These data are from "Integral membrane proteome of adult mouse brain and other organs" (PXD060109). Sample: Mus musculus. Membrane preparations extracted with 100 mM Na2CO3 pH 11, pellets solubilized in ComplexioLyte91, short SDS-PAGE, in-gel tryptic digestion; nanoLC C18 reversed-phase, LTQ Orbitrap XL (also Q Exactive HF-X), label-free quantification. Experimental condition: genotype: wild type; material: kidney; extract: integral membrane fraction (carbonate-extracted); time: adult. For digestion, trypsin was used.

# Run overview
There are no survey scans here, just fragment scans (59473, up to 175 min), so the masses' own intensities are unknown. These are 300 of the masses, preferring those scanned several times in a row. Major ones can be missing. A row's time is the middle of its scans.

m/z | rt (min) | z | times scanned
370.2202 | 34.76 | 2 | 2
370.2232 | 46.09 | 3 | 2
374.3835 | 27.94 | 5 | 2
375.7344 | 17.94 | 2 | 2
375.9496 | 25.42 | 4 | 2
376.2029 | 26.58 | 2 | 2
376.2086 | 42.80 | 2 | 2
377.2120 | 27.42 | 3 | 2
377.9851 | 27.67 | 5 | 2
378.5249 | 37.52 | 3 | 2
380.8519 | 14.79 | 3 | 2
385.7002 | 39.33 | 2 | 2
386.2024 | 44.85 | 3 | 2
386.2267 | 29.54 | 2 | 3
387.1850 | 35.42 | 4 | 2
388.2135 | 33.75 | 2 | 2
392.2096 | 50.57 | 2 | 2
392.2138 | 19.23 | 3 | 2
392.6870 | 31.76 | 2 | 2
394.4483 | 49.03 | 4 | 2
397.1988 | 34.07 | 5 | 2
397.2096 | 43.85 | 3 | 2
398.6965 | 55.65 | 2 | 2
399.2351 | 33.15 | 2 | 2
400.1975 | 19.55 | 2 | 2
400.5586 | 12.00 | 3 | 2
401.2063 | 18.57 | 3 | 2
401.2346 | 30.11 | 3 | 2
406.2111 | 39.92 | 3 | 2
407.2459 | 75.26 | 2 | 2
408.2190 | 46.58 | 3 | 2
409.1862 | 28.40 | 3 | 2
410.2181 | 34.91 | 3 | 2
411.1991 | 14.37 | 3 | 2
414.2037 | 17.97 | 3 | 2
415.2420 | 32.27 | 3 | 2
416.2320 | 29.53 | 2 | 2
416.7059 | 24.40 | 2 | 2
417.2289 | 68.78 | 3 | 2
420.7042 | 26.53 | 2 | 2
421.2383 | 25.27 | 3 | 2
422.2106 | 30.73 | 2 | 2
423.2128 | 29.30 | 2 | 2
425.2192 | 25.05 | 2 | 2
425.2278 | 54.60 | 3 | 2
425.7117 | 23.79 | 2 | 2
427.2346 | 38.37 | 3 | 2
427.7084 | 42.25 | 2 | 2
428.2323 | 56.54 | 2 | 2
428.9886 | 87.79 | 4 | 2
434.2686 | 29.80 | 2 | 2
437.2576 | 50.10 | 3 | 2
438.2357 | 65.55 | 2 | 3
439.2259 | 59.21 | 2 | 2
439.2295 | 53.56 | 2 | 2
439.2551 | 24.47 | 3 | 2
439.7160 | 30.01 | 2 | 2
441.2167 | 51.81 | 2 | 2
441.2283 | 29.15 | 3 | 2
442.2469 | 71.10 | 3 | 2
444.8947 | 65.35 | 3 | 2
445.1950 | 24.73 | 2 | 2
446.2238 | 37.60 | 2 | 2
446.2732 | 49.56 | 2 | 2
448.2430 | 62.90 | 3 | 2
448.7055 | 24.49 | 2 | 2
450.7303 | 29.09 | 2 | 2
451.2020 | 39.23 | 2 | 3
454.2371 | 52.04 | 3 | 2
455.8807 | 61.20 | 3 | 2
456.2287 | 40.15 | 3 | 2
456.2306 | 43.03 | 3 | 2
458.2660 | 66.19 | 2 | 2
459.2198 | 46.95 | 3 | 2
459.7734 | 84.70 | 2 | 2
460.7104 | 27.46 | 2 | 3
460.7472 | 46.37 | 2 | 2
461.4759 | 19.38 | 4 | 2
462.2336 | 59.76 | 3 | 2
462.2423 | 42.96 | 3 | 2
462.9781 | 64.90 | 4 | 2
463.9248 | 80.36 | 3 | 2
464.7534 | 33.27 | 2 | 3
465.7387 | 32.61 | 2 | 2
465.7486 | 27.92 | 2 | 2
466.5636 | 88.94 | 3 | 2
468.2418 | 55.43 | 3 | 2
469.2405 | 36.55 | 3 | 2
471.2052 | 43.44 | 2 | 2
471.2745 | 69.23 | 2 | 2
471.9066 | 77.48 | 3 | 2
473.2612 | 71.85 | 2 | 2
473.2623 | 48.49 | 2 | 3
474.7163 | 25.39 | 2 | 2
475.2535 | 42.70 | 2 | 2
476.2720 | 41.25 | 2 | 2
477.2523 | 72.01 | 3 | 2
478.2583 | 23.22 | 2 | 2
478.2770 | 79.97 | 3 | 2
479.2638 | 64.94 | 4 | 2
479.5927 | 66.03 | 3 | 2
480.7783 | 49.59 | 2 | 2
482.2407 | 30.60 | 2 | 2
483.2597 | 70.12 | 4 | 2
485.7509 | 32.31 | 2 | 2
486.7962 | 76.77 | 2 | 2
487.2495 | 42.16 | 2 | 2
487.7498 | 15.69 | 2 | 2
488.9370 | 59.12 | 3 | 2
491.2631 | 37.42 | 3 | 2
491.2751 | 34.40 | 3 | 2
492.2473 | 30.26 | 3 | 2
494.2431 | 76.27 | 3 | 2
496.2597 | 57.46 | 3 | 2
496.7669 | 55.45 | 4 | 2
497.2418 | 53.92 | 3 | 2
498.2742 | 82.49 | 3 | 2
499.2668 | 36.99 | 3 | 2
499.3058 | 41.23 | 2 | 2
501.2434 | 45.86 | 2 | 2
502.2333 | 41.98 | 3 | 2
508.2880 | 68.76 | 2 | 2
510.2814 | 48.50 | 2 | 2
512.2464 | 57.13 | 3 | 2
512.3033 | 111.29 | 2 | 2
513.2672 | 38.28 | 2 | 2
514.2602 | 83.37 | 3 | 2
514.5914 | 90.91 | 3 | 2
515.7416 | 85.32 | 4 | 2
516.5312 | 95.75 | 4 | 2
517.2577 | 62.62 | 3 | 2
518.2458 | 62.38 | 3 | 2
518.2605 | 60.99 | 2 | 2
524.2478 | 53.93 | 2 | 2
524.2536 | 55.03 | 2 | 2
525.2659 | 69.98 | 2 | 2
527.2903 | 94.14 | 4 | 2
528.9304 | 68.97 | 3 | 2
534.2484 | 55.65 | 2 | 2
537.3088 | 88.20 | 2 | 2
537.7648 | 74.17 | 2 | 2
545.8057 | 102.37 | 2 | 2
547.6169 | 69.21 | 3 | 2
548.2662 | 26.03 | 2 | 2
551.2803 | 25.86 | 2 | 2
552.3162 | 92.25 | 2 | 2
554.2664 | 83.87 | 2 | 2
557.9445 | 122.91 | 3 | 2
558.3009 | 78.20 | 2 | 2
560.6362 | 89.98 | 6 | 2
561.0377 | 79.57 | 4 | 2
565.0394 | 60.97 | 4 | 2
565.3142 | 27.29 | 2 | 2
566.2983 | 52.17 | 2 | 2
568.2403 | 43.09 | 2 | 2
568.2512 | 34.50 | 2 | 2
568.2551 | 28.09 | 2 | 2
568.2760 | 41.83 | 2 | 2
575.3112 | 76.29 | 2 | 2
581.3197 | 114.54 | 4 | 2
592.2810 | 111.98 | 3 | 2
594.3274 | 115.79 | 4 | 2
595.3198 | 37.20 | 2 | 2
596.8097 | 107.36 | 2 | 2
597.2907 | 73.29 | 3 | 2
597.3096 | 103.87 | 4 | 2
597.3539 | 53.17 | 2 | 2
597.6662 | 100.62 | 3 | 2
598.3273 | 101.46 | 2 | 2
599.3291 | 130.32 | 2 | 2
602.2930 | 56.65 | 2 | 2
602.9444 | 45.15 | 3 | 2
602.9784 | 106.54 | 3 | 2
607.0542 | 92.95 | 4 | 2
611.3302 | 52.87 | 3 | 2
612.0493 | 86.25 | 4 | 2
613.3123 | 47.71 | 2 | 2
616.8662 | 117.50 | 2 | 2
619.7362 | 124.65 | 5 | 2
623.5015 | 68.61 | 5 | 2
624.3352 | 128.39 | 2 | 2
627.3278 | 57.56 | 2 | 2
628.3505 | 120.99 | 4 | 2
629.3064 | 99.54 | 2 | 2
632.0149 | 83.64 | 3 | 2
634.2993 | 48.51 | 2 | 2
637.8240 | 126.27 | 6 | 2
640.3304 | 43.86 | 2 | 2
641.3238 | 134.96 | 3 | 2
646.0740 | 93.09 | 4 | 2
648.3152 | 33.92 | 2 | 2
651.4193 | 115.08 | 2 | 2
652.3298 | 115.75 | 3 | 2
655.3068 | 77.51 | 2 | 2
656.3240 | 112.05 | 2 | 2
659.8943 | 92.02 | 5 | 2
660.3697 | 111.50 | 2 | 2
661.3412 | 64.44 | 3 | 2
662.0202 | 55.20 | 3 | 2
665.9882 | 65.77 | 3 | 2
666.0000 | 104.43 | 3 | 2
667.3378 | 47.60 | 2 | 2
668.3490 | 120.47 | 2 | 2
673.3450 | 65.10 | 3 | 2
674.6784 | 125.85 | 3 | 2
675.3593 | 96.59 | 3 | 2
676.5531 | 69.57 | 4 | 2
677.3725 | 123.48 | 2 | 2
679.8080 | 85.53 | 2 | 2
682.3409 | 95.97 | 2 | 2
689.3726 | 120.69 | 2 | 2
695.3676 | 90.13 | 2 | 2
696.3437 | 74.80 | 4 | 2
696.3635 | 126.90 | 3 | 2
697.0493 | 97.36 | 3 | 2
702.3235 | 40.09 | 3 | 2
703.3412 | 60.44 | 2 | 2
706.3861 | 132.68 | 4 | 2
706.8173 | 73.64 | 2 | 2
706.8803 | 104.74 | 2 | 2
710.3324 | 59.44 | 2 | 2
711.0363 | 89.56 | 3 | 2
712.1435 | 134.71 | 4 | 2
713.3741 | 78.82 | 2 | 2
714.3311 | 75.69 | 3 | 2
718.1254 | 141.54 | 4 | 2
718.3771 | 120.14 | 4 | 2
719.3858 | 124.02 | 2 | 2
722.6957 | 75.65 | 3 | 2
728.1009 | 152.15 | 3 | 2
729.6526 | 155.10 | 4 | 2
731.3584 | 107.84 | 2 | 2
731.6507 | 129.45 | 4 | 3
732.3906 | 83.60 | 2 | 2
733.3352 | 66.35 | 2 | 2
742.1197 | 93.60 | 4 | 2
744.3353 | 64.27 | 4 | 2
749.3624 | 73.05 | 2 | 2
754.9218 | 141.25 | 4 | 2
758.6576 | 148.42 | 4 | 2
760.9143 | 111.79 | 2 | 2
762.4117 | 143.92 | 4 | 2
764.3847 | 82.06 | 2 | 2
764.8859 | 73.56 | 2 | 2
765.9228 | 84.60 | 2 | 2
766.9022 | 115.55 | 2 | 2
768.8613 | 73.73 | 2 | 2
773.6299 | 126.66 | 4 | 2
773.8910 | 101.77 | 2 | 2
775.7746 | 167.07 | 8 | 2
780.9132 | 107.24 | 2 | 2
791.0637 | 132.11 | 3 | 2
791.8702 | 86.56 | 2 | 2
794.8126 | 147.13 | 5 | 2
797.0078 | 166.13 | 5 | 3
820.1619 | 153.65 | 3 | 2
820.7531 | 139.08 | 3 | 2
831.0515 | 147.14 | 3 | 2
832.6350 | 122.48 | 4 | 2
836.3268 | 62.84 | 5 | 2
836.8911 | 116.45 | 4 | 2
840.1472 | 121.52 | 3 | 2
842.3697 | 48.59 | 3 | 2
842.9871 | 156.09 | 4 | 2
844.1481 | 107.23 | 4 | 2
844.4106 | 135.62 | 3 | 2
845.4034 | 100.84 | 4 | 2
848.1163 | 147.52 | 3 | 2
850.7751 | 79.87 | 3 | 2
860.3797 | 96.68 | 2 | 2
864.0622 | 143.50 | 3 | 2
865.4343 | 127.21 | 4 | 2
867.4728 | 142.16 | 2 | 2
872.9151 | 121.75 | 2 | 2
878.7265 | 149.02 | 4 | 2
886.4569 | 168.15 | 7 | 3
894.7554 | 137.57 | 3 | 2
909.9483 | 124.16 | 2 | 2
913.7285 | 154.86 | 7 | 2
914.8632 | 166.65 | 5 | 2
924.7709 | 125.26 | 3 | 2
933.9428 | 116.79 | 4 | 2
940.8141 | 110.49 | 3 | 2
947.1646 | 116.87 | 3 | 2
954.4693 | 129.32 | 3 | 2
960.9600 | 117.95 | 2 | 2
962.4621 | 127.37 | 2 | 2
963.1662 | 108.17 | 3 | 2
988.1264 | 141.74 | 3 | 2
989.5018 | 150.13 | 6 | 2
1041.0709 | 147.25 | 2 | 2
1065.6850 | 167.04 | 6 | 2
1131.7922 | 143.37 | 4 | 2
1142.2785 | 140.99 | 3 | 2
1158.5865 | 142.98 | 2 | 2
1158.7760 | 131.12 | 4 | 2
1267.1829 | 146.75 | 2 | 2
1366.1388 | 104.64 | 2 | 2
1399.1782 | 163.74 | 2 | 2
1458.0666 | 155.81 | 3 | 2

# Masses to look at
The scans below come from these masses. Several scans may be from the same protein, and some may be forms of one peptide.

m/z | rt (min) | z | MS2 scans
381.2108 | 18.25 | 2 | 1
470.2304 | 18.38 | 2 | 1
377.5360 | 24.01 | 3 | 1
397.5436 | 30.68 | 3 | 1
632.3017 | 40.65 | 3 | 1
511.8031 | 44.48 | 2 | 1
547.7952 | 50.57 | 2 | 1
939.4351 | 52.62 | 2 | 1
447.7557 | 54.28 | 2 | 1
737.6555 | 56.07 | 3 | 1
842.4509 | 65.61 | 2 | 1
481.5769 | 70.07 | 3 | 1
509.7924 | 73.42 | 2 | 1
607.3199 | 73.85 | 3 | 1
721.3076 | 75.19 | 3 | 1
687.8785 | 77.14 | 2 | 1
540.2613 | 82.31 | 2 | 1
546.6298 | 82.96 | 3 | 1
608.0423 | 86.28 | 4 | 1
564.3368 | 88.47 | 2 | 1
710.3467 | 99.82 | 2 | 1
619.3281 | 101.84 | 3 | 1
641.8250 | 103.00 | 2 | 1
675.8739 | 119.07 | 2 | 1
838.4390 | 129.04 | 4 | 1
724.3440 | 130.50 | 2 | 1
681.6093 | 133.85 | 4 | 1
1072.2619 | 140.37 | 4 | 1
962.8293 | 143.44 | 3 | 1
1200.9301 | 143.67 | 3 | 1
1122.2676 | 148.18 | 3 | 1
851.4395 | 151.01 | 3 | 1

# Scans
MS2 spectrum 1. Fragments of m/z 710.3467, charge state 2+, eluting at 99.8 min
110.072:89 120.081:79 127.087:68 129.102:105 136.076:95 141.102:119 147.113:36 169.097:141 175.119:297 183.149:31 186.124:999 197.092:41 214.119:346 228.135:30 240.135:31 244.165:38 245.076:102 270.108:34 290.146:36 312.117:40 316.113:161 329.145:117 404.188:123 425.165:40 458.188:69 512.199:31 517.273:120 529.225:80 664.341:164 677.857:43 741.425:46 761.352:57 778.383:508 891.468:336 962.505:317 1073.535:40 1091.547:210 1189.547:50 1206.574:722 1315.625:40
Best match: NVDEAINFINDR [99%]
From: Aldehyde dehydrogenase family 3 member A2 (Aldh3a2, P47740)
Fragment annotation: imm. F (120.081), y1 (175.119), a2 (186.124), b2-NH3 (197.092), b2 (214.119), internal-IN (228.135), internal-DE (245.076), y2 (290.146), b3-NH3 (312.117), internal-DEA (316.113), b3 (329.145), y3 (404.188), b4 (458.188), b5-NH3 (512.199), y4 (517.273), b5 (529.225), y5 (664.341), y6-NH3 (761.352), y6 (778.383), y7 (891.468), y8 (962.505), y9-H2O (1073.535), y9 (1091.547), y10-NH3 (1189.547), y10 (1206.574)

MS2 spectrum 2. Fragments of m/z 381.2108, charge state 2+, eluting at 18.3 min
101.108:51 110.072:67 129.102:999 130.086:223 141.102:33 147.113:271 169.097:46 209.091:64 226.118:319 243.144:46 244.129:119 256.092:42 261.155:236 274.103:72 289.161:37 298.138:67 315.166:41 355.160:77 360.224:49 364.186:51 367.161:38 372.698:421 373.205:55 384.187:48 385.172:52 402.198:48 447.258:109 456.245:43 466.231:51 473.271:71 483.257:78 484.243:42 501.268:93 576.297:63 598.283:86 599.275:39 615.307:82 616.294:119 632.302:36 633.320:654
Best match: KGESVNK [99%]
From: Aldehyde dehydrogenase family 3 member A2 (Aldh3a2, P47740)
Fragment annotation: a1 (101.108), y1-H2O (129.102), y1-NH3 (130.086), y1 (147.113), b2-NH3 (169.097), y2-H2O (243.144), y2-NH3 (244.129), internal-GES-H2O (256.092), y2 (261.155), internal-GES (274.103), b3-NH3 (298.138), b3 (315.166), y3 (360.224), precursor-NH3++ (372.698), b4-H2O (384.187), b4-NH3 (385.172), b4 (402.198), y4 (447.258), a5 (473.271), b5-H2O (483.257), b5-NH3 (484.243), b5 (501.268), y5 (576.297), b6-NH3 (598.283), b6 (615.307), y6-NH3 (616.294), y6 (633.320)

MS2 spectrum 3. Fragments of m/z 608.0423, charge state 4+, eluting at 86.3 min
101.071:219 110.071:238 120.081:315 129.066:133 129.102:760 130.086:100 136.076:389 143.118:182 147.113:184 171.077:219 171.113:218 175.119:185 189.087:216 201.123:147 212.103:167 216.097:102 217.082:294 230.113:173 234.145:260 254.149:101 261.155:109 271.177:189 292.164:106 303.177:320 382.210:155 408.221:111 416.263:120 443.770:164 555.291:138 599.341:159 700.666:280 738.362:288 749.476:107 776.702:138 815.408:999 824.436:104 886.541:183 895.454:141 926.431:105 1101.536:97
Best match: TDLGEEREVTFQEGKEFAESK [90%]
From: Ras-related protein Rab-17 (Rab17, P35292)
Fragment annotation: imm. Q (101.071), imm. F (120.081), y1-H2O (129.102), y1-NH3 (130.086), y1 (147.113), a2 (189.087), b2 (217.082), y2 (234.145), y18+++ (700.666), y19+++ (738.362), y20+++ (776.702), y8 (895.454)
Probable co-eluting peptide: LGTQPYFFNK (2+, m/z 607.81): b2 (171.113), y2 (261.155), y3 (408.221), y4 (555.291), y6 (815.408), y9 (1101.536)

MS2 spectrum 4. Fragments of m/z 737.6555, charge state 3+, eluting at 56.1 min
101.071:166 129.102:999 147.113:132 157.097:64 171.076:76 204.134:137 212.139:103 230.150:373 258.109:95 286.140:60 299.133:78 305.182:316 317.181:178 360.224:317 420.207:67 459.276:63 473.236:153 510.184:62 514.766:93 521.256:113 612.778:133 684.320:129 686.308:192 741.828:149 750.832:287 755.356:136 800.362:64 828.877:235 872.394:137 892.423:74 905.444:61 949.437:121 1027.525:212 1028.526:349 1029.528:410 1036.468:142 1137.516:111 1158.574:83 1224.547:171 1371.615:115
Best match: TKSC[Trioxidation]SGVEFSTSGHAYTDTGK [90%]
From: Non-selective voltage-gated ion channel VDAC3 (Vdac3, Q60931)
Fragment annotation: y1-H2O (129.102), y1 (147.113), internal-GV (157.097), y2 (204.134), b2-H2O (212.139), b2 (230.150), internal-GVE (286.140), y3 (305.182), b3 (317.181), y4 (420.207), y5 (521.256), y12++ (612.778), y6 (684.320), y13++ (686.308), y14-H2O++ (741.828), y14++ (750.832), y7 (755.356), y15++ (800.362), y16++ (828.877), y17++ (872.394), y8 (892.423), y9 (949.437), y10 (1036.468), y11 (1137.516), y12 (1224.547), y13 (1371.615)

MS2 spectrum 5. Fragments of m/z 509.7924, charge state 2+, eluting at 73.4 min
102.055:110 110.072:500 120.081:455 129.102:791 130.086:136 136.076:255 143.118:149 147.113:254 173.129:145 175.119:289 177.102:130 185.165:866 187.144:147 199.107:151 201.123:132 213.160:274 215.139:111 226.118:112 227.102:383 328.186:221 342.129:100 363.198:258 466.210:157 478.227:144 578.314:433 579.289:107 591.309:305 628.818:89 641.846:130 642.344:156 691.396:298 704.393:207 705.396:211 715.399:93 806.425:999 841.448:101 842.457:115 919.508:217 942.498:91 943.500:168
Best match: VLDLGSSSLK [99%]
From: Ras-related protein Rab-17 (Rab17, P35292)
Fragment annotation: y1-H2O (129.102), y1-NH3 (130.086), y1 (147.113), a2 (185.165), b2 (213.160), b3 (328.186), y6 (578.314), y7 (691.396), y8 (806.425), y9 (919.508)

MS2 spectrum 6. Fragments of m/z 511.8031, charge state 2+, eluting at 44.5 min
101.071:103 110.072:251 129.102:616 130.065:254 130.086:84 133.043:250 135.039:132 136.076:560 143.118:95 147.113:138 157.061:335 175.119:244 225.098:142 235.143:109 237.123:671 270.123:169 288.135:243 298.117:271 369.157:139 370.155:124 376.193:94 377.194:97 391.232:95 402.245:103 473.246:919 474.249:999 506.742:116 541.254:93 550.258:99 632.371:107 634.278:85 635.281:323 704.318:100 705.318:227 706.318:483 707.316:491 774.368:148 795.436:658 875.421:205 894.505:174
Best match: KVYGTVLSR [99%]
From: Alpha-aminoadipic semialdehyde synthase, mitochondrial (Aass, Q99K67)
Fragment annotation: imm. Y (136.076), y1 (175.119), b3 (391.232), y6 (632.371), y7 (795.436), y8 (894.505)

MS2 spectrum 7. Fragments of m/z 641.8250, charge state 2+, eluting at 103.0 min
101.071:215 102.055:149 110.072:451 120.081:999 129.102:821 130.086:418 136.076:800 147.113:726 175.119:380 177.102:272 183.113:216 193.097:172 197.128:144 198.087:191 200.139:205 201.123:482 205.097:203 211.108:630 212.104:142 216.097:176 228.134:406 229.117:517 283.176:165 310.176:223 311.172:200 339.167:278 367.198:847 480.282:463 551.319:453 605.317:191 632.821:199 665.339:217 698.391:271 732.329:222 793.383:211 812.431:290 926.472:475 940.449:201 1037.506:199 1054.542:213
Best match: [Formyl]-LSQNNFALGYK [90%]
From: Non-selective voltage-gated ion channel VDAC3 (Vdac3, Q60931)
Fragment annotation: imm. Q (101.071), imm. F (120.081), y1-H2O (129.102), y1-NH3 (130.086), imm. Y (136.076), y1 (147.113), internal-SQ-H2O (198.087), a2 (201.123), b2-H2O (211.108), internal-SQ (216.097), b2 (229.117), y2 (310.176), b3-H2O (339.167), y3 (367.198), y4 (480.282), y5 (551.319), precursor-H2O++ (632.821), y6 (698.391), b6 (732.329), y7 (812.431), y8 (926.472), y9-NH3 (1037.506)

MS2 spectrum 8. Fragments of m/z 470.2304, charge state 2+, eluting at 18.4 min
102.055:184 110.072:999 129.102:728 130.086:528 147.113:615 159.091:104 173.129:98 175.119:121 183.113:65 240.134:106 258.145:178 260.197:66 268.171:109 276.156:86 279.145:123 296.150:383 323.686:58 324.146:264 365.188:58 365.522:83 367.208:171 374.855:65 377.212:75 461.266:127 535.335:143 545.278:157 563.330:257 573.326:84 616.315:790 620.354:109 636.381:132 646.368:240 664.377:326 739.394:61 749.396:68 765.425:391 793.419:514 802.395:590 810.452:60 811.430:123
Best match: HWAGQGQR [99%]
From: Protein SCO2 homolog, mitochondrial (Sco2, Q8VCL2)
Fragment annotation: imm. H (110.072), imm. W (159.091), y1 (175.119), a2 (296.150), b2 (324.146), y5 (545.278), y6 (616.315), y7 (802.395)

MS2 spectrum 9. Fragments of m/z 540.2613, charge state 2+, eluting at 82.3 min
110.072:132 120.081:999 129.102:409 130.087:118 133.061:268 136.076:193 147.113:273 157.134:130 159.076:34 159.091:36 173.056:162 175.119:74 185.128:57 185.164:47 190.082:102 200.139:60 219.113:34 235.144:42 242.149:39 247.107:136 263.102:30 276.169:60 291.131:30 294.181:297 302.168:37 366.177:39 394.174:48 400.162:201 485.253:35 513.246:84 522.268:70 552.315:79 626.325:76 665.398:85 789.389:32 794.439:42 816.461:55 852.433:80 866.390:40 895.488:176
Best match: FDHILYTGN [99%]
From: Aldehyde dehydrogenase family 3 member A2 (Aldh3a2, P47740)
Fragment annotation: imm. H (110.072), imm. F (120.081), y1 (133.061), imm. Y (136.076), internal-TG (159.076), y2-NH3 (173.056), y2 (190.082), b2 (263.102), y3 (291.131), internal-DHI (366.177), b3 (400.162), a4 (485.253), b4 (513.246), b5 (626.325), b6 (789.389)

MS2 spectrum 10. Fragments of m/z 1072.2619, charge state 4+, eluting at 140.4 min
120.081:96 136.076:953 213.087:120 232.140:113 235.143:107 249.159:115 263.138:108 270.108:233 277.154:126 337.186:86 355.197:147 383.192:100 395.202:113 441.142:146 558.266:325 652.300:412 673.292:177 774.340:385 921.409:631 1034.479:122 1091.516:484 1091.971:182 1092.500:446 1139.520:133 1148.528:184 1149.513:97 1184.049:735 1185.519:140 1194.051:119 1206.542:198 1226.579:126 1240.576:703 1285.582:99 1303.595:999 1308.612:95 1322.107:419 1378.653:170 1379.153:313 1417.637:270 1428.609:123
Best match: VYYSAGPKDEDQDYIVDHSIAIYLLNPDGLFTDYYGR [99%]
From: Protein SCO2 homolog, mitochondrial (Sco2, Q8VCL2)
Fragment annotation: imm. F (120.081), imm. Y (136.076), internal-PD (213.087), y2 (232.140), a2 (235.143), internal-YI-CO (249.159), b2 (263.138), internal-PDG (270.108), internal-YI (277.154), internal-PDGL (383.192), y3 (395.202), y4 (558.266), y11++ (652.300), y5 (673.292), y6 (774.340), y7 (921.409), y9 (1091.516), b19++ (1091.971), b10-H2O (1092.500), b20-H2O++ (1139.520), b20++ (1148.528), b21++ (1184.049), y10 (1206.542), b22++ (1240.576), y11-H2O (1285.582), y11 (1303.595), b23++ (1322.107), b24++ (1378.653), b24++ 13C (1379.153), y12 (1417.637)

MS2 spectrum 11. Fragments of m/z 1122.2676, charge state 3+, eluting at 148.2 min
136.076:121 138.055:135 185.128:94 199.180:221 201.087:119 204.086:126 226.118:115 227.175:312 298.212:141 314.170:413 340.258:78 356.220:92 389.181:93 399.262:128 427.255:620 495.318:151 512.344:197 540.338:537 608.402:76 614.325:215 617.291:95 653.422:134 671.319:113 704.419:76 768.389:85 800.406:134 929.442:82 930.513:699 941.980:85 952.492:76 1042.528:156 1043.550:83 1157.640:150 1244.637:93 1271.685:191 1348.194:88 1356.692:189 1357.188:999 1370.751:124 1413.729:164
Best match: ILAELLPQYLDQDLYAIVNGGIPETTELLK with a sodium ion in place of a proton (+21.982 Da); the site is not settled [40%]
From: Aldehyde dehydrogenase family 3 member A2 (Aldh3a2, P47740), if the peptide is right
Fragment annotation: imm. Y (136.076), internal-LA (185.128), a2 (199.180), internal-AE (201.087), internal-PQ (226.118), b2 (227.175), b3 (298.212), internal-LAE (314.170), internal-ELL (356.220), internal-PQY (389.181), a4 (399.262), b4 (427.255), a5 (512.344), b5 (540.338), internal-PQYLD (617.291), b6 (653.422), internal-PETTEL (671.319), y6 (704.419), y8 (930.513), y11 (1157.640), y12 (1271.685), y24++ (1356.692), y13 (1370.751)

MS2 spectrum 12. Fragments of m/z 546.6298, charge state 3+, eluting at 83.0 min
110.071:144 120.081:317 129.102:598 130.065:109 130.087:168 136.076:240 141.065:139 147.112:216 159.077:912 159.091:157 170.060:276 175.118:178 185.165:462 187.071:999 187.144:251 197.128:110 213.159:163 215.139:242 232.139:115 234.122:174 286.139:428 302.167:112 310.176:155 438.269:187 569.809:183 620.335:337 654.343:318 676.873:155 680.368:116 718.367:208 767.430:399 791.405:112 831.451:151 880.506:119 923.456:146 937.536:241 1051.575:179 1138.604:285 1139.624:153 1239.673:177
Best match: DAVITSNGLLTDKYK [99%]
From: Alpha-aminoadipic semialdehyde synthase, mitochondrial (Aass, Q99K67)
Fragment annotation: y1-H2O (129.102), y1-NH3 (130.087), imm. Y (136.076), y1 (147.112), a2 (159.077), internal-VI-CO (185.165), b2 (187.071), internal-IT-CO (187.144), internal-IT-H2O (197.128), internal-VI (213.159), internal-IT (215.139), b3 (286.139), y2 (310.176), y3 (438.269), y10++ (569.809), y11++ (620.335), y5 (654.343), y12++ (676.873), y6 (767.430), y7 (880.506), y8 (937.536), y9 (1051.575), y10 (1138.604), y11 (1239.673)

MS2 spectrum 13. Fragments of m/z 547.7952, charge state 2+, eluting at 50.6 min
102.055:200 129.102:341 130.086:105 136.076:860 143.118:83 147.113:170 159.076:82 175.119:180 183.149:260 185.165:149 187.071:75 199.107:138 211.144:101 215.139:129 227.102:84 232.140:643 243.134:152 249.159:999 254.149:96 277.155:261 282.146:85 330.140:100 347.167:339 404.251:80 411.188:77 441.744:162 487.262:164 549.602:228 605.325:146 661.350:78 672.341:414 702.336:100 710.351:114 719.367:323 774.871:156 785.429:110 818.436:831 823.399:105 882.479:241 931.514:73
Best match: YIVNSNSGIK [99%]
From: Isoform 2 of Putative adenosylhomocysteinase 3 (Ahcyl2, Q68FL4-2) (or a close relative)
Fragment annotation: y1-H2O (129.102), y1-NH3 (130.086), imm. Y (136.076), y1 (147.113), a2 (249.159), b2 (277.155), y4 (404.251), y6 (605.325), y7-NH3 (702.336), y7 (719.367), y8 (818.436), y9 (931.514)
Probable co-eluting peptide: IVPIGQPSQR (2+, m/z 547.82): y1 (175.119), y4 (487.262), y6 (672.341), y7 (785.429), y8 (882.479)

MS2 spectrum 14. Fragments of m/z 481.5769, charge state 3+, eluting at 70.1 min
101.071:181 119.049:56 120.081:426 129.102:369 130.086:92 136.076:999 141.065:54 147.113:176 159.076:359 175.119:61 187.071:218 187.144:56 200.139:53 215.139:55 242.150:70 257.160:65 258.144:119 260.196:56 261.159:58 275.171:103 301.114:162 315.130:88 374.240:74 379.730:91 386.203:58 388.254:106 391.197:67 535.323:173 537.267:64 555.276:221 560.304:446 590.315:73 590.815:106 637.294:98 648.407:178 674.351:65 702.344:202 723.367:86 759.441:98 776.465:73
Best match: ETVKDFYGENIK [90%]
From: Aldehyde dehydrogenase family 3 member A2 (Aldh3a2, P47740)
Fragment annotation: imm. F (120.081), y1-H2O (129.102), y1-NH3 (130.086), imm. Y (136.076), y1 (147.113), y2 (260.196), internal-GEN (301.114), y3 (374.240), internal-KDF (391.197), b5-H2O (555.276), y5 (560.304), b6-H2O (702.344), y6 (723.367)
Probable co-eluting peptide: DAQLFIQK (2+, m/z 481.77): b2 (187.071), y2 (275.171), b3 (315.130), y3 (388.254), y4 (535.323), y5 (648.407), y6 (776.465)

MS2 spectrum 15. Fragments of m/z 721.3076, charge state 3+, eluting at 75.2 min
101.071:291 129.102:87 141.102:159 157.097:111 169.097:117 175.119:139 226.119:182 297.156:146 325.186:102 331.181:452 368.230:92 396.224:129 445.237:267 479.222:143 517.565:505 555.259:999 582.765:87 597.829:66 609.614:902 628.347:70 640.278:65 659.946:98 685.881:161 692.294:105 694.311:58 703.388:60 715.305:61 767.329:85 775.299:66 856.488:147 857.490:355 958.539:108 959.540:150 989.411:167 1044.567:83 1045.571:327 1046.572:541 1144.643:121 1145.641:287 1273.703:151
Best match: SPC[Trioxidation]YIDRDC[Carbamidomethyl]DLDVAC[Carbamidomethyl]RR [35%]
From: Aldehyde dehydrogenase family 3 member A2 (Aldh3a2, P47740), if the peptide is right
Fragment annotation: a2 (157.097), y1 (175.119), y5++ (331.181), y7++ (445.237), y9++ (582.765), y14+++ (609.614), y10++ (640.278), y15+++ (659.946), y16+++ (692.294), precursor-H2O+++ (715.305), y12-NH3++ (767.329), y15++ (989.411)

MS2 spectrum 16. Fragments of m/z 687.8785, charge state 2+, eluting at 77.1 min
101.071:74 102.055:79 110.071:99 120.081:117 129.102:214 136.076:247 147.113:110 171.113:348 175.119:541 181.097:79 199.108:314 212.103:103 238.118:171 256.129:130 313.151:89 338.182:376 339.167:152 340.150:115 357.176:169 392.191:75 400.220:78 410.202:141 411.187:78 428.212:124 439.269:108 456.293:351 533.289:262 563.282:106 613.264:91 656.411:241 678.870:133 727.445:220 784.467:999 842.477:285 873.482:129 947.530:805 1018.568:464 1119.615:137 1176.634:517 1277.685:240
Best match: no confident match

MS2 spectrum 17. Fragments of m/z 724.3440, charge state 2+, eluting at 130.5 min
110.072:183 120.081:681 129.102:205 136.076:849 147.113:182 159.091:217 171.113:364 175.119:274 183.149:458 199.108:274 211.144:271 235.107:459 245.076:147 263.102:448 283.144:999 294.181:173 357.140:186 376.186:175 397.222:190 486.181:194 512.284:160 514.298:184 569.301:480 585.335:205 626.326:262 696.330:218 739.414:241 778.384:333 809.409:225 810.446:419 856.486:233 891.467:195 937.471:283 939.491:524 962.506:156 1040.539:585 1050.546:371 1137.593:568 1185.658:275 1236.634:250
Best match: [Formyl]-NVDEAINFINDR [40%]
From: Aldehyde dehydrogenase family 3 member A2 (Aldh3a2, P47740), if the peptide is right
Fragment annotation: imm. F (120.081), y1 (175.119), b3 (357.140), b4 (486.181), y6 (778.384), y7 (891.467), y8 (962.506)

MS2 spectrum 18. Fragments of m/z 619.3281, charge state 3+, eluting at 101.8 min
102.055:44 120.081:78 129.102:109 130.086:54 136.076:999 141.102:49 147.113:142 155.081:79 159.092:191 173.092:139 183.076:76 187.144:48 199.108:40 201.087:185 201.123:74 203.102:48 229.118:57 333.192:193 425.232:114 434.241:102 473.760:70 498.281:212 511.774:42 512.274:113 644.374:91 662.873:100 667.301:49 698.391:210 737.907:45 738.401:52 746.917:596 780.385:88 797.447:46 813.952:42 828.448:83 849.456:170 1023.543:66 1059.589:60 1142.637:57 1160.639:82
Best match: EAYPALRPEANPLTWK [99%]
From: Alpha-aminoadipic semialdehyde synthase, mitochondrial (Aass, Q99K67)
Fragment annotation: a1 (102.055), y1-H2O (129.102), y1-NH3 (130.086), imm. Y (136.076), y1 (147.113), imm. W (159.092), a2 (173.092), b2-H2O (183.076), b2 (201.087), y2 (333.192), y3 (434.241), y13+++ (498.281), y5 (644.374), y11++ (662.873), y12++ (698.391), y13-H2O++ (737.907), y13-NH3++ (738.401), y13++ (746.917), y14++ (828.448)

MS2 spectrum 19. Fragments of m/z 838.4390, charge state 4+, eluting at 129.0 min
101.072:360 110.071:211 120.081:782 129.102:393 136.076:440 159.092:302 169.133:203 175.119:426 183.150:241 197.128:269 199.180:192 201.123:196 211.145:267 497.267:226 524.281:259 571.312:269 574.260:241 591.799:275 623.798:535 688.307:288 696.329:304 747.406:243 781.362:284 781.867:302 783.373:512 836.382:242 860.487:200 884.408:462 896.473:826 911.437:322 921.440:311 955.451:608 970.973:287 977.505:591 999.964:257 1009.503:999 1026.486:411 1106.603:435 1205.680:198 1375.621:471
Best match: KLEAEPDLPLVQPVFITVDPERDDVAAM[Oxidation]AR [90%]
From: Protein SCO2 homolog, mitochondrial (Sco2, Q8VCL2)
Fragment annotation: imm. Q (101.072), imm. F (120.081), y1 (175.119), b9++ (497.267), b5 (571.312), y11-CH4SO++ (591.799), y11++ (623.798), y14++ (781.362), y14++ 13C (781.867), b8 (896.473), y16++ (911.437), y18-CH4SO++ (977.505), y18++ (1009.503), b10 (1106.603), b11 (1205.680)

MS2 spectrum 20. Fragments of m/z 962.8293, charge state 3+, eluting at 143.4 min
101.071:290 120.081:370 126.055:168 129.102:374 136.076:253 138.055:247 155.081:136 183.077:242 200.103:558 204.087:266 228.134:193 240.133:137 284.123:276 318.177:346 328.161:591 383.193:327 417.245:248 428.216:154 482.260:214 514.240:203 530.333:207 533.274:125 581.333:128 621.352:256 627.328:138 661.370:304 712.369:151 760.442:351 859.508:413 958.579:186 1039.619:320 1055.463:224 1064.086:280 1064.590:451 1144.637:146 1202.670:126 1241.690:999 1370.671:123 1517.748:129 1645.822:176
Best match: AQQWLEDLEKEFQPGEVVVMLVGNK [99%]
From: Ras-related protein Rab-17 (Rab17, P35292)
Fragment annotation: imm. Q (101.071), imm. F (120.081), y1-H2O (129.102), internal-PG (155.081), b2-NH3 (183.077), b2 (200.103), internal-PGE (284.123), y3 (318.177), b3 (328.161), internal-PGEV (383.193), y4 (417.245), internal-PGEVV (482.260), b4 (514.240), y5 (530.333), internal-KEFQ (533.274), internal-PGEVVV (581.333), y12++ (621.352), b5 (627.328), y6 (661.370), y7 (760.442), y8 (859.508), y9 (958.579), y11 (1144.637), y12 (1241.690), b11 (1370.671), b12 (1517.748)

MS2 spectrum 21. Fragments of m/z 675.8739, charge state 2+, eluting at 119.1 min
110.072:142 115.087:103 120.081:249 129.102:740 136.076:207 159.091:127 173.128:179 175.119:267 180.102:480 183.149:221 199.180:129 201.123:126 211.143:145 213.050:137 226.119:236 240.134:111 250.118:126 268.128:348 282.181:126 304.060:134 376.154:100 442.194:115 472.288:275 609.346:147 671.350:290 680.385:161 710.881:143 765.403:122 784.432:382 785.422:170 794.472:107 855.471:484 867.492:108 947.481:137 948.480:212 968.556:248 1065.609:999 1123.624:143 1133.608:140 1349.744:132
Best match: [Formyl]-EKPLALYVFSR [75%]; alternatively EK[Formyl]PLALYVFSR [10%]
The fragments leave the site open.
From: Aldehyde dehydrogenase family 3 member A2 (Aldh3a2, P47740)
Fragment annotation, assuming the first: imm. F (120.081), imm. Y (136.076), y1 (175.119), internal-PL-CO (183.149), internal-PL (211.143), b2-H2O (268.128), internal-PLA (282.181), y5 (671.350), y6 (784.432), y7 (855.471), y8 (968.556), y9 (1065.609)

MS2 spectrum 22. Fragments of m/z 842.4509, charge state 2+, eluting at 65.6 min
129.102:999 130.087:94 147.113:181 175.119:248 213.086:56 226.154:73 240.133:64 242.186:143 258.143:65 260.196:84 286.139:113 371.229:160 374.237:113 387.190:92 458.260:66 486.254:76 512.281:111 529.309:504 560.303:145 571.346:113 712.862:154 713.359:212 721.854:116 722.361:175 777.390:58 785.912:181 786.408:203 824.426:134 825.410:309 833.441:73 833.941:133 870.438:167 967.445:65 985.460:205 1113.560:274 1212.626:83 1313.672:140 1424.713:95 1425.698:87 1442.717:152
Against scan 14, this peptide measures about 241.18 Da heavier. Shared peaks include that scan's y1, y2, y3 and y5.
Best match: IKETVKDFYGENIK [99%]
From: Aldehyde dehydrogenase family 3 member A2 (Aldh3a2, P47740)
Fragment annotation: y1-H2O (129.102), y1-NH3 (130.087), y1 (147.113), internal-KE-H2O (240.133), b2 (242.186), internal-KE (258.143), y2 (260.196), b3 (371.229), y3 (374.237), internal-KETV (458.260), y4-NH3 (486.254), y5 (560.303), b5 (571.346), b12++ (712.862), b12++ 13C (713.359), y12++ (721.854), y12++ 13C (722.361), y13-NH3++ (777.390), y13++ (785.912), y13++ 13C (786.408), precursor-H2O++ (833.441), precursor-NH3++ (833.941), y7 (870.438), y8-H2O (967.445), y8 (985.460), y9 (1113.560), y10 (1212.626), y11 (1313.672), b12 (1424.713), y12-NH3 (1425.698), y12 (1442.717)

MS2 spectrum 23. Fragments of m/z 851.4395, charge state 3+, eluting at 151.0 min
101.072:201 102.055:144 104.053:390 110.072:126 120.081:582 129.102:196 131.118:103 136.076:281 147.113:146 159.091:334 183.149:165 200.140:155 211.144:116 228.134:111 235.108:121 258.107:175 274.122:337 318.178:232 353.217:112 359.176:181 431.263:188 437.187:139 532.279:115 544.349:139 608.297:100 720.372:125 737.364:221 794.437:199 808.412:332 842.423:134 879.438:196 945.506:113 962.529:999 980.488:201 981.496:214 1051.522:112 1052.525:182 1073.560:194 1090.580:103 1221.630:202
Best match: FSWSPVGVLMNIMQPASYLLNGK [90%]
From: Alpha-aminoadipic semialdehyde synthase, mitochondrial (Aass, Q99K67)
Fragment annotation: imm. Q (101.072), imm. M (104.053), imm. F (120.081), y1-H2O (129.102), imm. Y (136.076), y1 (147.113), imm. W (159.091), internal-NI-CO (200.140), internal-NI (228.134), b2 (235.108), y3 (318.178), internal-PVGV (353.217), internal-LMN (359.176), y4 (431.263), internal-PASYL (532.279), y5 (544.349), y7 (794.437), b8-H2O (842.423), y9-NH3 (945.506), y9 (962.529), y10-NH3 (1073.560), y10 (1090.580), y11 (1221.630)
Probable co-eluting peptide: LC[Carbamidomethyl]YVALDFEQEMATAASSSSLEK (3+, m/z 850.73): b2 (274.122), b3 (437.187), b6 (720.372), y7 (737.364), y9 (879.438), y10 (980.488), y11 (1051.522)

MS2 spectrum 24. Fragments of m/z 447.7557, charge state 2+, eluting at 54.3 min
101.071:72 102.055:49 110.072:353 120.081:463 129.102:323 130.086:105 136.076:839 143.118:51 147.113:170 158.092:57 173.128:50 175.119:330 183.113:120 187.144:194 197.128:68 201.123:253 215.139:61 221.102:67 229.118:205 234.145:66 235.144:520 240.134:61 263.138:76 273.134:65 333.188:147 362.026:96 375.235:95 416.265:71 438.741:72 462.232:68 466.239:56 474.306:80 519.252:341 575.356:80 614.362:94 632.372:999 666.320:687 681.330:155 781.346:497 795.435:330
Compared with scan 6, this peptide measures about 128.09 Da lighter. The peaks in common include that scan's y1, y6 and y7. Moved by the same mass: scan 6's b3 to 263.138 (b2 here).
Best match: VYGTVLSR [99%]
From: Alpha-aminoadipic semialdehyde synthase, mitochondrial (Aass, Q99K67)
Fragment annotation: imm. Y (136.076), y1-NH3 (158.092), internal-TV-CO (173.128), y1 (175.119), internal-TV-H2O (183.113), internal-TV (201.123), a2 (235.144), b2 (263.138), y3 (375.235), y4 (474.306), y5 (575.356), y6-H2O (614.362), y6 (632.372), y7 (795.435)
Probable co-eluting peptide: IDFGESAR (2+, m/z 447.72): b2 (229.118), y3 (333.188), y4 (462.232), y5 (519.252), y6 (666.320), y7 (781.346)

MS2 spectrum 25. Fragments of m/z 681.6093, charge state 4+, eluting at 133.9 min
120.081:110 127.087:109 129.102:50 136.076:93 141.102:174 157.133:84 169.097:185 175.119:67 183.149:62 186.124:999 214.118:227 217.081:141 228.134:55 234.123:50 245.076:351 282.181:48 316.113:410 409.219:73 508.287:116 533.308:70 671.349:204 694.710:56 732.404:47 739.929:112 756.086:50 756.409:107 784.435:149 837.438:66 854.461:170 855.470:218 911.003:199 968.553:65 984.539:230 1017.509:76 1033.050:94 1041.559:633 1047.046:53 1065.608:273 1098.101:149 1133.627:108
Best match: NVDEAINFINDREKPLALYVFSR [99%]
From: Aldehyde dehydrogenase family 3 member A2 (Aldh3a2, P47740)
Fragment annotation: imm. F (120.081), imm. Y (136.076), y1 (175.119), a2 (186.124), b2 (214.118), internal-DE-CO (217.081), internal-IN (228.134), internal-DE (245.076), internal-PLA (282.181), internal-DEA (316.113), y3 (409.219), y4 (508.287), y9++ (533.308), y5 (671.349), y17+++ (694.710), y18+++ (732.404), y12++ (739.929), y19+++ (756.086), y6 (784.435), y21+++ (837.438), y14++ (854.461), y7 (855.470), y15++ (911.003), y8 (968.553), y16++ (984.539), y17-NH3++ (1033.050), y17++ (1041.559), y9 (1065.608), y18++ (1098.101), y19++ (1133.627)

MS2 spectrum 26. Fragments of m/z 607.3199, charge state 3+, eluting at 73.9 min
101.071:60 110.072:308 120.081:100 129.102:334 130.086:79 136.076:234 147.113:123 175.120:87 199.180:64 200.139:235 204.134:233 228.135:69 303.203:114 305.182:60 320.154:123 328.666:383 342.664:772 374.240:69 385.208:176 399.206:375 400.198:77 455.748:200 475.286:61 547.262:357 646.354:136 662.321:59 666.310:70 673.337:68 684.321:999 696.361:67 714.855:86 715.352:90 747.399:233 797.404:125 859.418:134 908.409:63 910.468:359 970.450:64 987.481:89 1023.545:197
Best match: QRFDHILYTGNTAVGK [99%]
From: Aldehyde dehydrogenase family 3 member A2 (Aldh3a2, P47740)
Fragment annotation: a1 (101.071), imm. H (110.072), imm. F (120.081), y1-H2O (129.102), y1-NH3 (130.086), imm. Y (136.076), y1 (147.113), y2 (204.134), internal-AVG (228.135), y3 (303.203), b5++ (342.664), y4 (374.240), b6++ (399.206), b7++ (455.748), y5 (475.286), b4 (547.262), y7 (646.354), b5-H2O (666.310), b11++ (673.337), b5 (684.321), b12-H2O++ (714.855), b12-NH3++ (715.352), y8 (747.399), b6 (797.404), y9 (910.468), y10 (1023.545)

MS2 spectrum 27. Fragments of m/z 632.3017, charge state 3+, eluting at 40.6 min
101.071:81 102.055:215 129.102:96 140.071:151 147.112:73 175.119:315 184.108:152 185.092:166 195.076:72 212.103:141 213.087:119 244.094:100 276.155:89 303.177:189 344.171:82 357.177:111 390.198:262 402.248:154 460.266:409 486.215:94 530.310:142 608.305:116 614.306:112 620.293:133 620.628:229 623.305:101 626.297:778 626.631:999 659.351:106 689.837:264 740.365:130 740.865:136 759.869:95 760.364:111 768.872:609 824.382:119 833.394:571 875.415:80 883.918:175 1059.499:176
Best match: QTEGTYRPSSEEQVGAR [99%]
From: Protein crumbs homolog 3 (Crb3, Q8QZT4)
Fragment annotation: a1 (101.071), imm. E (102.055), y1 (175.119), internal-PS (185.092), b2-H2O (212.103), b2-NH3 (213.087), y3 (303.177), internal-EQV (357.177), y4 (402.248), y5 (530.310), y11++ (608.305), precursor-H2O+++ (626.297), precursor-NH3+++ (626.631), y6 (659.351), y12++ (689.837), y13++ (740.365), y13++ 13C (740.865), y14-H2O++ (759.869), y14-NH3++ (760.364), y14++ (768.872), y15-H2O++ (824.382), y15++ (833.394), y8 (875.415), y16++ (883.918), y10 (1059.499)

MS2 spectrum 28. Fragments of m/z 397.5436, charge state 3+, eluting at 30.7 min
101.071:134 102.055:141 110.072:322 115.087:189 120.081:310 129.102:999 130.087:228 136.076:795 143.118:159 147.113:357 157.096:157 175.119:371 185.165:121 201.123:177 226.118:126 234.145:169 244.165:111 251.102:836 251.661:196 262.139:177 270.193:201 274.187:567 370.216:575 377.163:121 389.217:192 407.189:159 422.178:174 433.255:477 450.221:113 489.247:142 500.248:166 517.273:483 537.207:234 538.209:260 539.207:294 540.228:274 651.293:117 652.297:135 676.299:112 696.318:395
Best match: LRYPPNSESK [99%]
From: Aldehyde dehydrogenase family 3 member A2 (Aldh3a2, P47740)
Fragment annotation: imm. E (102.055), y1-H2O (129.102), y1-NH3 (130.087), imm. Y (136.076), y1 (147.113), y2 (234.145), b2 (270.193), b3 (433.255), y4 (450.221)

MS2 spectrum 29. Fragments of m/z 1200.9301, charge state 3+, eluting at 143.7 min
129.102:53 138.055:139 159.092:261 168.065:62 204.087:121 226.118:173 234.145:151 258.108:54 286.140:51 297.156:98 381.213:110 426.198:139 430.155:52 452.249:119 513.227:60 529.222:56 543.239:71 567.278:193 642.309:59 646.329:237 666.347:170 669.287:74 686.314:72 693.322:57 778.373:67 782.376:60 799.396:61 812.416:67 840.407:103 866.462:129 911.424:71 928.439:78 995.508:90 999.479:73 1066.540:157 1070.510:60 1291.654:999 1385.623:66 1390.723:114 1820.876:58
Best match: LGGDNTQLEAAEWLGLLGDEQVPQAESIVDAFSK [90%]
From: Alpha-aminoadipic semialdehyde synthase, mitochondrial (Aass, Q99K67)
Fragment annotation: y1-H2O (129.102), imm. W (159.092), internal-PQ (226.118), y2 (234.145), internal-EQ (258.108), internal-LGD (286.140), internal-PQA (297.156), y3 (381.213), internal-PQAE (426.198), internal-GDEQ (430.155), y4 (452.249), internal-PQAES (513.227), y5 (567.278), y12++ (646.329), y6 (666.347), b7-NH3 (669.287), b7 (686.314), b8-NH3 (782.376), b8 (799.396), y8 (866.462), b9 (928.439), y9 (995.508), b10 (999.479), y10 (1066.540), b11 (1070.510), y12 (1291.654), b13 (1385.623), y13 (1390.723)

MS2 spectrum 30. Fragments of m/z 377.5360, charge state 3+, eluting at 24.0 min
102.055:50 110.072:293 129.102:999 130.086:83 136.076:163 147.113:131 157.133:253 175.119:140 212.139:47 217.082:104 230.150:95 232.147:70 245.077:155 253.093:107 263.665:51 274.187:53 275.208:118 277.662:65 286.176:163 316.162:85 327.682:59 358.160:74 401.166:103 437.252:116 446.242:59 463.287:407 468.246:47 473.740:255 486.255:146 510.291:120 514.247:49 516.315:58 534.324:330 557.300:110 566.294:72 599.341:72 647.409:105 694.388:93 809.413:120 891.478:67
Best match: AIHDKEYVR [99%]
From: Alpha-aminoadipic semialdehyde synthase, mitochondrial (Aass, Q99K67)
Fragment annotation: imm. E (102.055), imm. H (110.072), imm. Y (136.076), a2 (157.133), y1 (175.119), y2 (274.187), y7+++ (316.162), y3 (437.252), y7++ (473.740), y4 (566.294), y5 (694.388), y6 (809.413)
Probable co-eluting peptide: LKDELASTKK (3+, m/z 378.22): y1 (147.113), y2 (275.208), y4 (463.287), b4 (486.255), y5 (534.324), b5 (599.341), y6 (647.409), y8 (891.478)

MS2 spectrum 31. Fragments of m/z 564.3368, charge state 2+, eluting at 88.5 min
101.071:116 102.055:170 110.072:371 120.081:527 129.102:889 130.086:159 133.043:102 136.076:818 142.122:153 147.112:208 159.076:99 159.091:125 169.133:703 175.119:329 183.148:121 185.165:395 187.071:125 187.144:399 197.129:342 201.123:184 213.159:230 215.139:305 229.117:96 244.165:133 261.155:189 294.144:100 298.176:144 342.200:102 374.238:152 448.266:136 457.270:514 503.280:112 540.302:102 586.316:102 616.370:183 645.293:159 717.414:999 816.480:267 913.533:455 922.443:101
Best match: LTPVTLELGGK [99%]
From: Aldehyde dehydrogenase family 3 member A2 (Aldh3a2, P47740) (or a close relative)
Fragment annotation: imm. E (102.055), y1-H2O (129.102), y1-NH3 (130.086), y1 (147.112), a2 (187.144), b2-H2O (197.129), internal-VT (201.123), b2 (215.139), y3 (261.155), internal-TPV (298.176), y4 (374.238), y9-H2O++ (448.266), y9++ (457.270), y5 (503.280), internal-PVTLE (540.302), y6 (616.370), y7 (717.414), y8 (816.480), y9 (913.533)

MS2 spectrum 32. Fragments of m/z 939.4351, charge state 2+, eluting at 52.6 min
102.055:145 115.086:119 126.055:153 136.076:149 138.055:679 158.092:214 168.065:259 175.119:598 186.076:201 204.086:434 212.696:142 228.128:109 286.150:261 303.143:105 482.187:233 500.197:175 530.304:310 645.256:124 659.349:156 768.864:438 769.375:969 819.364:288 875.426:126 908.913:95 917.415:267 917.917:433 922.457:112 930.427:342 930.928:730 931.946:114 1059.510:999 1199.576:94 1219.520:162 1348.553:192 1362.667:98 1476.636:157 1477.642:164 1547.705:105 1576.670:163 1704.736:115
Compared with scan 27, this peptide measures about 17.03 Da lighter. Recurring here: scan 27's y1, y5, y6, y8, y10 and y14++.
Best match: [Gln->pyro-Glu]-QTEGTYRPSSEEQVGAR [99%]
From: Protein crumbs homolog 3 (Crb3, Q8QZT4)
Fragment annotation: imm. E (102.055), imm. Y (136.076), y1-NH3 (158.092), y1 (175.119), y3-NH3 (286.150), b5-H2O (482.187), b5 (500.197), y5 (530.304), b6-H2O (645.256), y6 (659.349), y14++ (768.864), b7 (819.364), y8 (875.426), precursor-H2O++ (930.427), precursor-NH3++ (930.928), y10 (1059.510), b11 (1219.520), b12 (1348.553), b13 (1476.636), b13 13C (1477.642)

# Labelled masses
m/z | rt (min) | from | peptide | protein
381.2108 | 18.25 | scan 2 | KGESVNK | Aldh3a2
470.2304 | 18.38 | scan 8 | HWAGQGQR | Sco2
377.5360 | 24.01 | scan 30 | AIHDKEYVR | Aass
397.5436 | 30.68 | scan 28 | LRYPPNSESK | Aldh3a2
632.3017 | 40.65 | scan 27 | QTEGTYRPSSEEQVGAR | Crb3
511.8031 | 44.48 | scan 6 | KVYGTVLSR | Aass
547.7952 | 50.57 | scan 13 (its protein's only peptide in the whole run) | YIVNSNSGIK | Ahcyl2 (or a close relative) (rests on one peptide)
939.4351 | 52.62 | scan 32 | [Gln->pyro-Glu]-QTEGTYRPSSEEQVGAR | Crb3
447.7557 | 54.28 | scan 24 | VYGTVLSR | Aass
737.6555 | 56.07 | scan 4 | TKSC[Trioxidation]SGVEFSTSGHAYTDTGK | Vdac3
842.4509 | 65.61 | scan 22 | IKETVKDFYGENIK | Aldh3a2
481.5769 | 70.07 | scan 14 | ETVKDFYGENIK | Aldh3a2
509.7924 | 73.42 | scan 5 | VLDLGSSSLK | Rab17
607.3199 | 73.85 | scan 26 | QRFDHILYTGNTAVGK | Aldh3a2
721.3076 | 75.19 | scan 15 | SPC[Trioxidation]YIDRDC[Carbamidomethyl]DLDVAC[Carbamidomethyl]RR (only a guess) | Aldh3a2, if the peptide is right
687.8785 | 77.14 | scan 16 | unknown | -
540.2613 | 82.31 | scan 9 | FDHILYTGN | Aldh3a2
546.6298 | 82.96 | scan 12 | DAVITSNGLLTDKYK | Aass
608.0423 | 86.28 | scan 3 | TDLGEEREVTFQEGKEFAESK | Rab17
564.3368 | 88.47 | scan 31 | LTPVTLELGGK | Aldh3a2 (or a close relative)
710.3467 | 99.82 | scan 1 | NVDEAINFINDR | Aldh3a2
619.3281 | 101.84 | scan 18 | EAYPALRPEANPLTWK | Aass
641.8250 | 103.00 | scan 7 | [Formyl]-LSQNNFALGYK | Vdac3
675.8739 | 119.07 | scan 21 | [Formyl]-EKPLALYVFSR (site uncertain) | Aldh3a2
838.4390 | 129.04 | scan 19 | KLEAEPDLPLVQPVFITVDPERDDVAAM[Oxidation]AR | Sco2
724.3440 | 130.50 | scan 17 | [Formyl]-NVDEAINFINDR (only a guess) | Aldh3a2, if the peptide is right
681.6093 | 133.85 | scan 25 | NVDEAINFINDREKPLALYVFSR | Aldh3a2
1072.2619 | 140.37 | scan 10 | VYYSAGPKDEDQDYIVDHSIAIYLLNPDGLFTDYYGR | Sco2
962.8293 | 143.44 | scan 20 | AQQWLEDLEKEFQPGEVVVMLVGNK | Rab17
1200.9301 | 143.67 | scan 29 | LGGDNTQLEAAEWLGLLGDEQVPQAESIVDAFSK | Aass
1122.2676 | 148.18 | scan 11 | ILAELLPQYLDQDLYAIVNGGIPETTELLK with a sodium ion in place of a proton (+21.982 Da) (unlocalised) (only a guess) | Aldh3a2, if the peptide is right
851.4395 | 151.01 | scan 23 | FSWSPVGVLMNIMQPASYLLNGK | Aass

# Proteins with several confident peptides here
- Scans 1, 2, 9, 14, 21, 22, 25, 26, 28 and 31: 10 peptides of Aldehyde dehydrogenase family 3 member A2 (Aldh3a2, P47740). These scans cover residues 176-191, 201-211, 261-274, 344-366 and 431-447 of its 484 residues. 1 of the peptides could also come from a close relative. Scans 11, 15 and 17 may belong here too.
- Scans 3, 5 and 20: 3 peptides of Ras-related protein Rab-17 (Rab17, P35292). These scans cover residues 59-68 and 109-154 of its 214 residues.
- Scans 4 and 7: 2 peptides of Non-selective voltage-gated ion channel VDAC3 (Vdac3, Q60931). These scans cover residues 33-53 and 164-174 of its 283 residues.
- Scans 6, 12, 18, 23, 24, 29 and 30: 7 peptides of Alpha-aminoadipic semialdehyde synthase, mitochondrial (Aass, Q99K67). These scans cover residues 66-74, 259-267, 446-460, 650-672, 746-761 and 787-820 of its 926 residues.
- Scans 8, 10 and 19: 3 peptides of Protein SCO2 homolog, mitochondrial (Sco2, Q8VCL2). These scans cover residues 34-41, 139-168 and 196-232 of its 255 residues.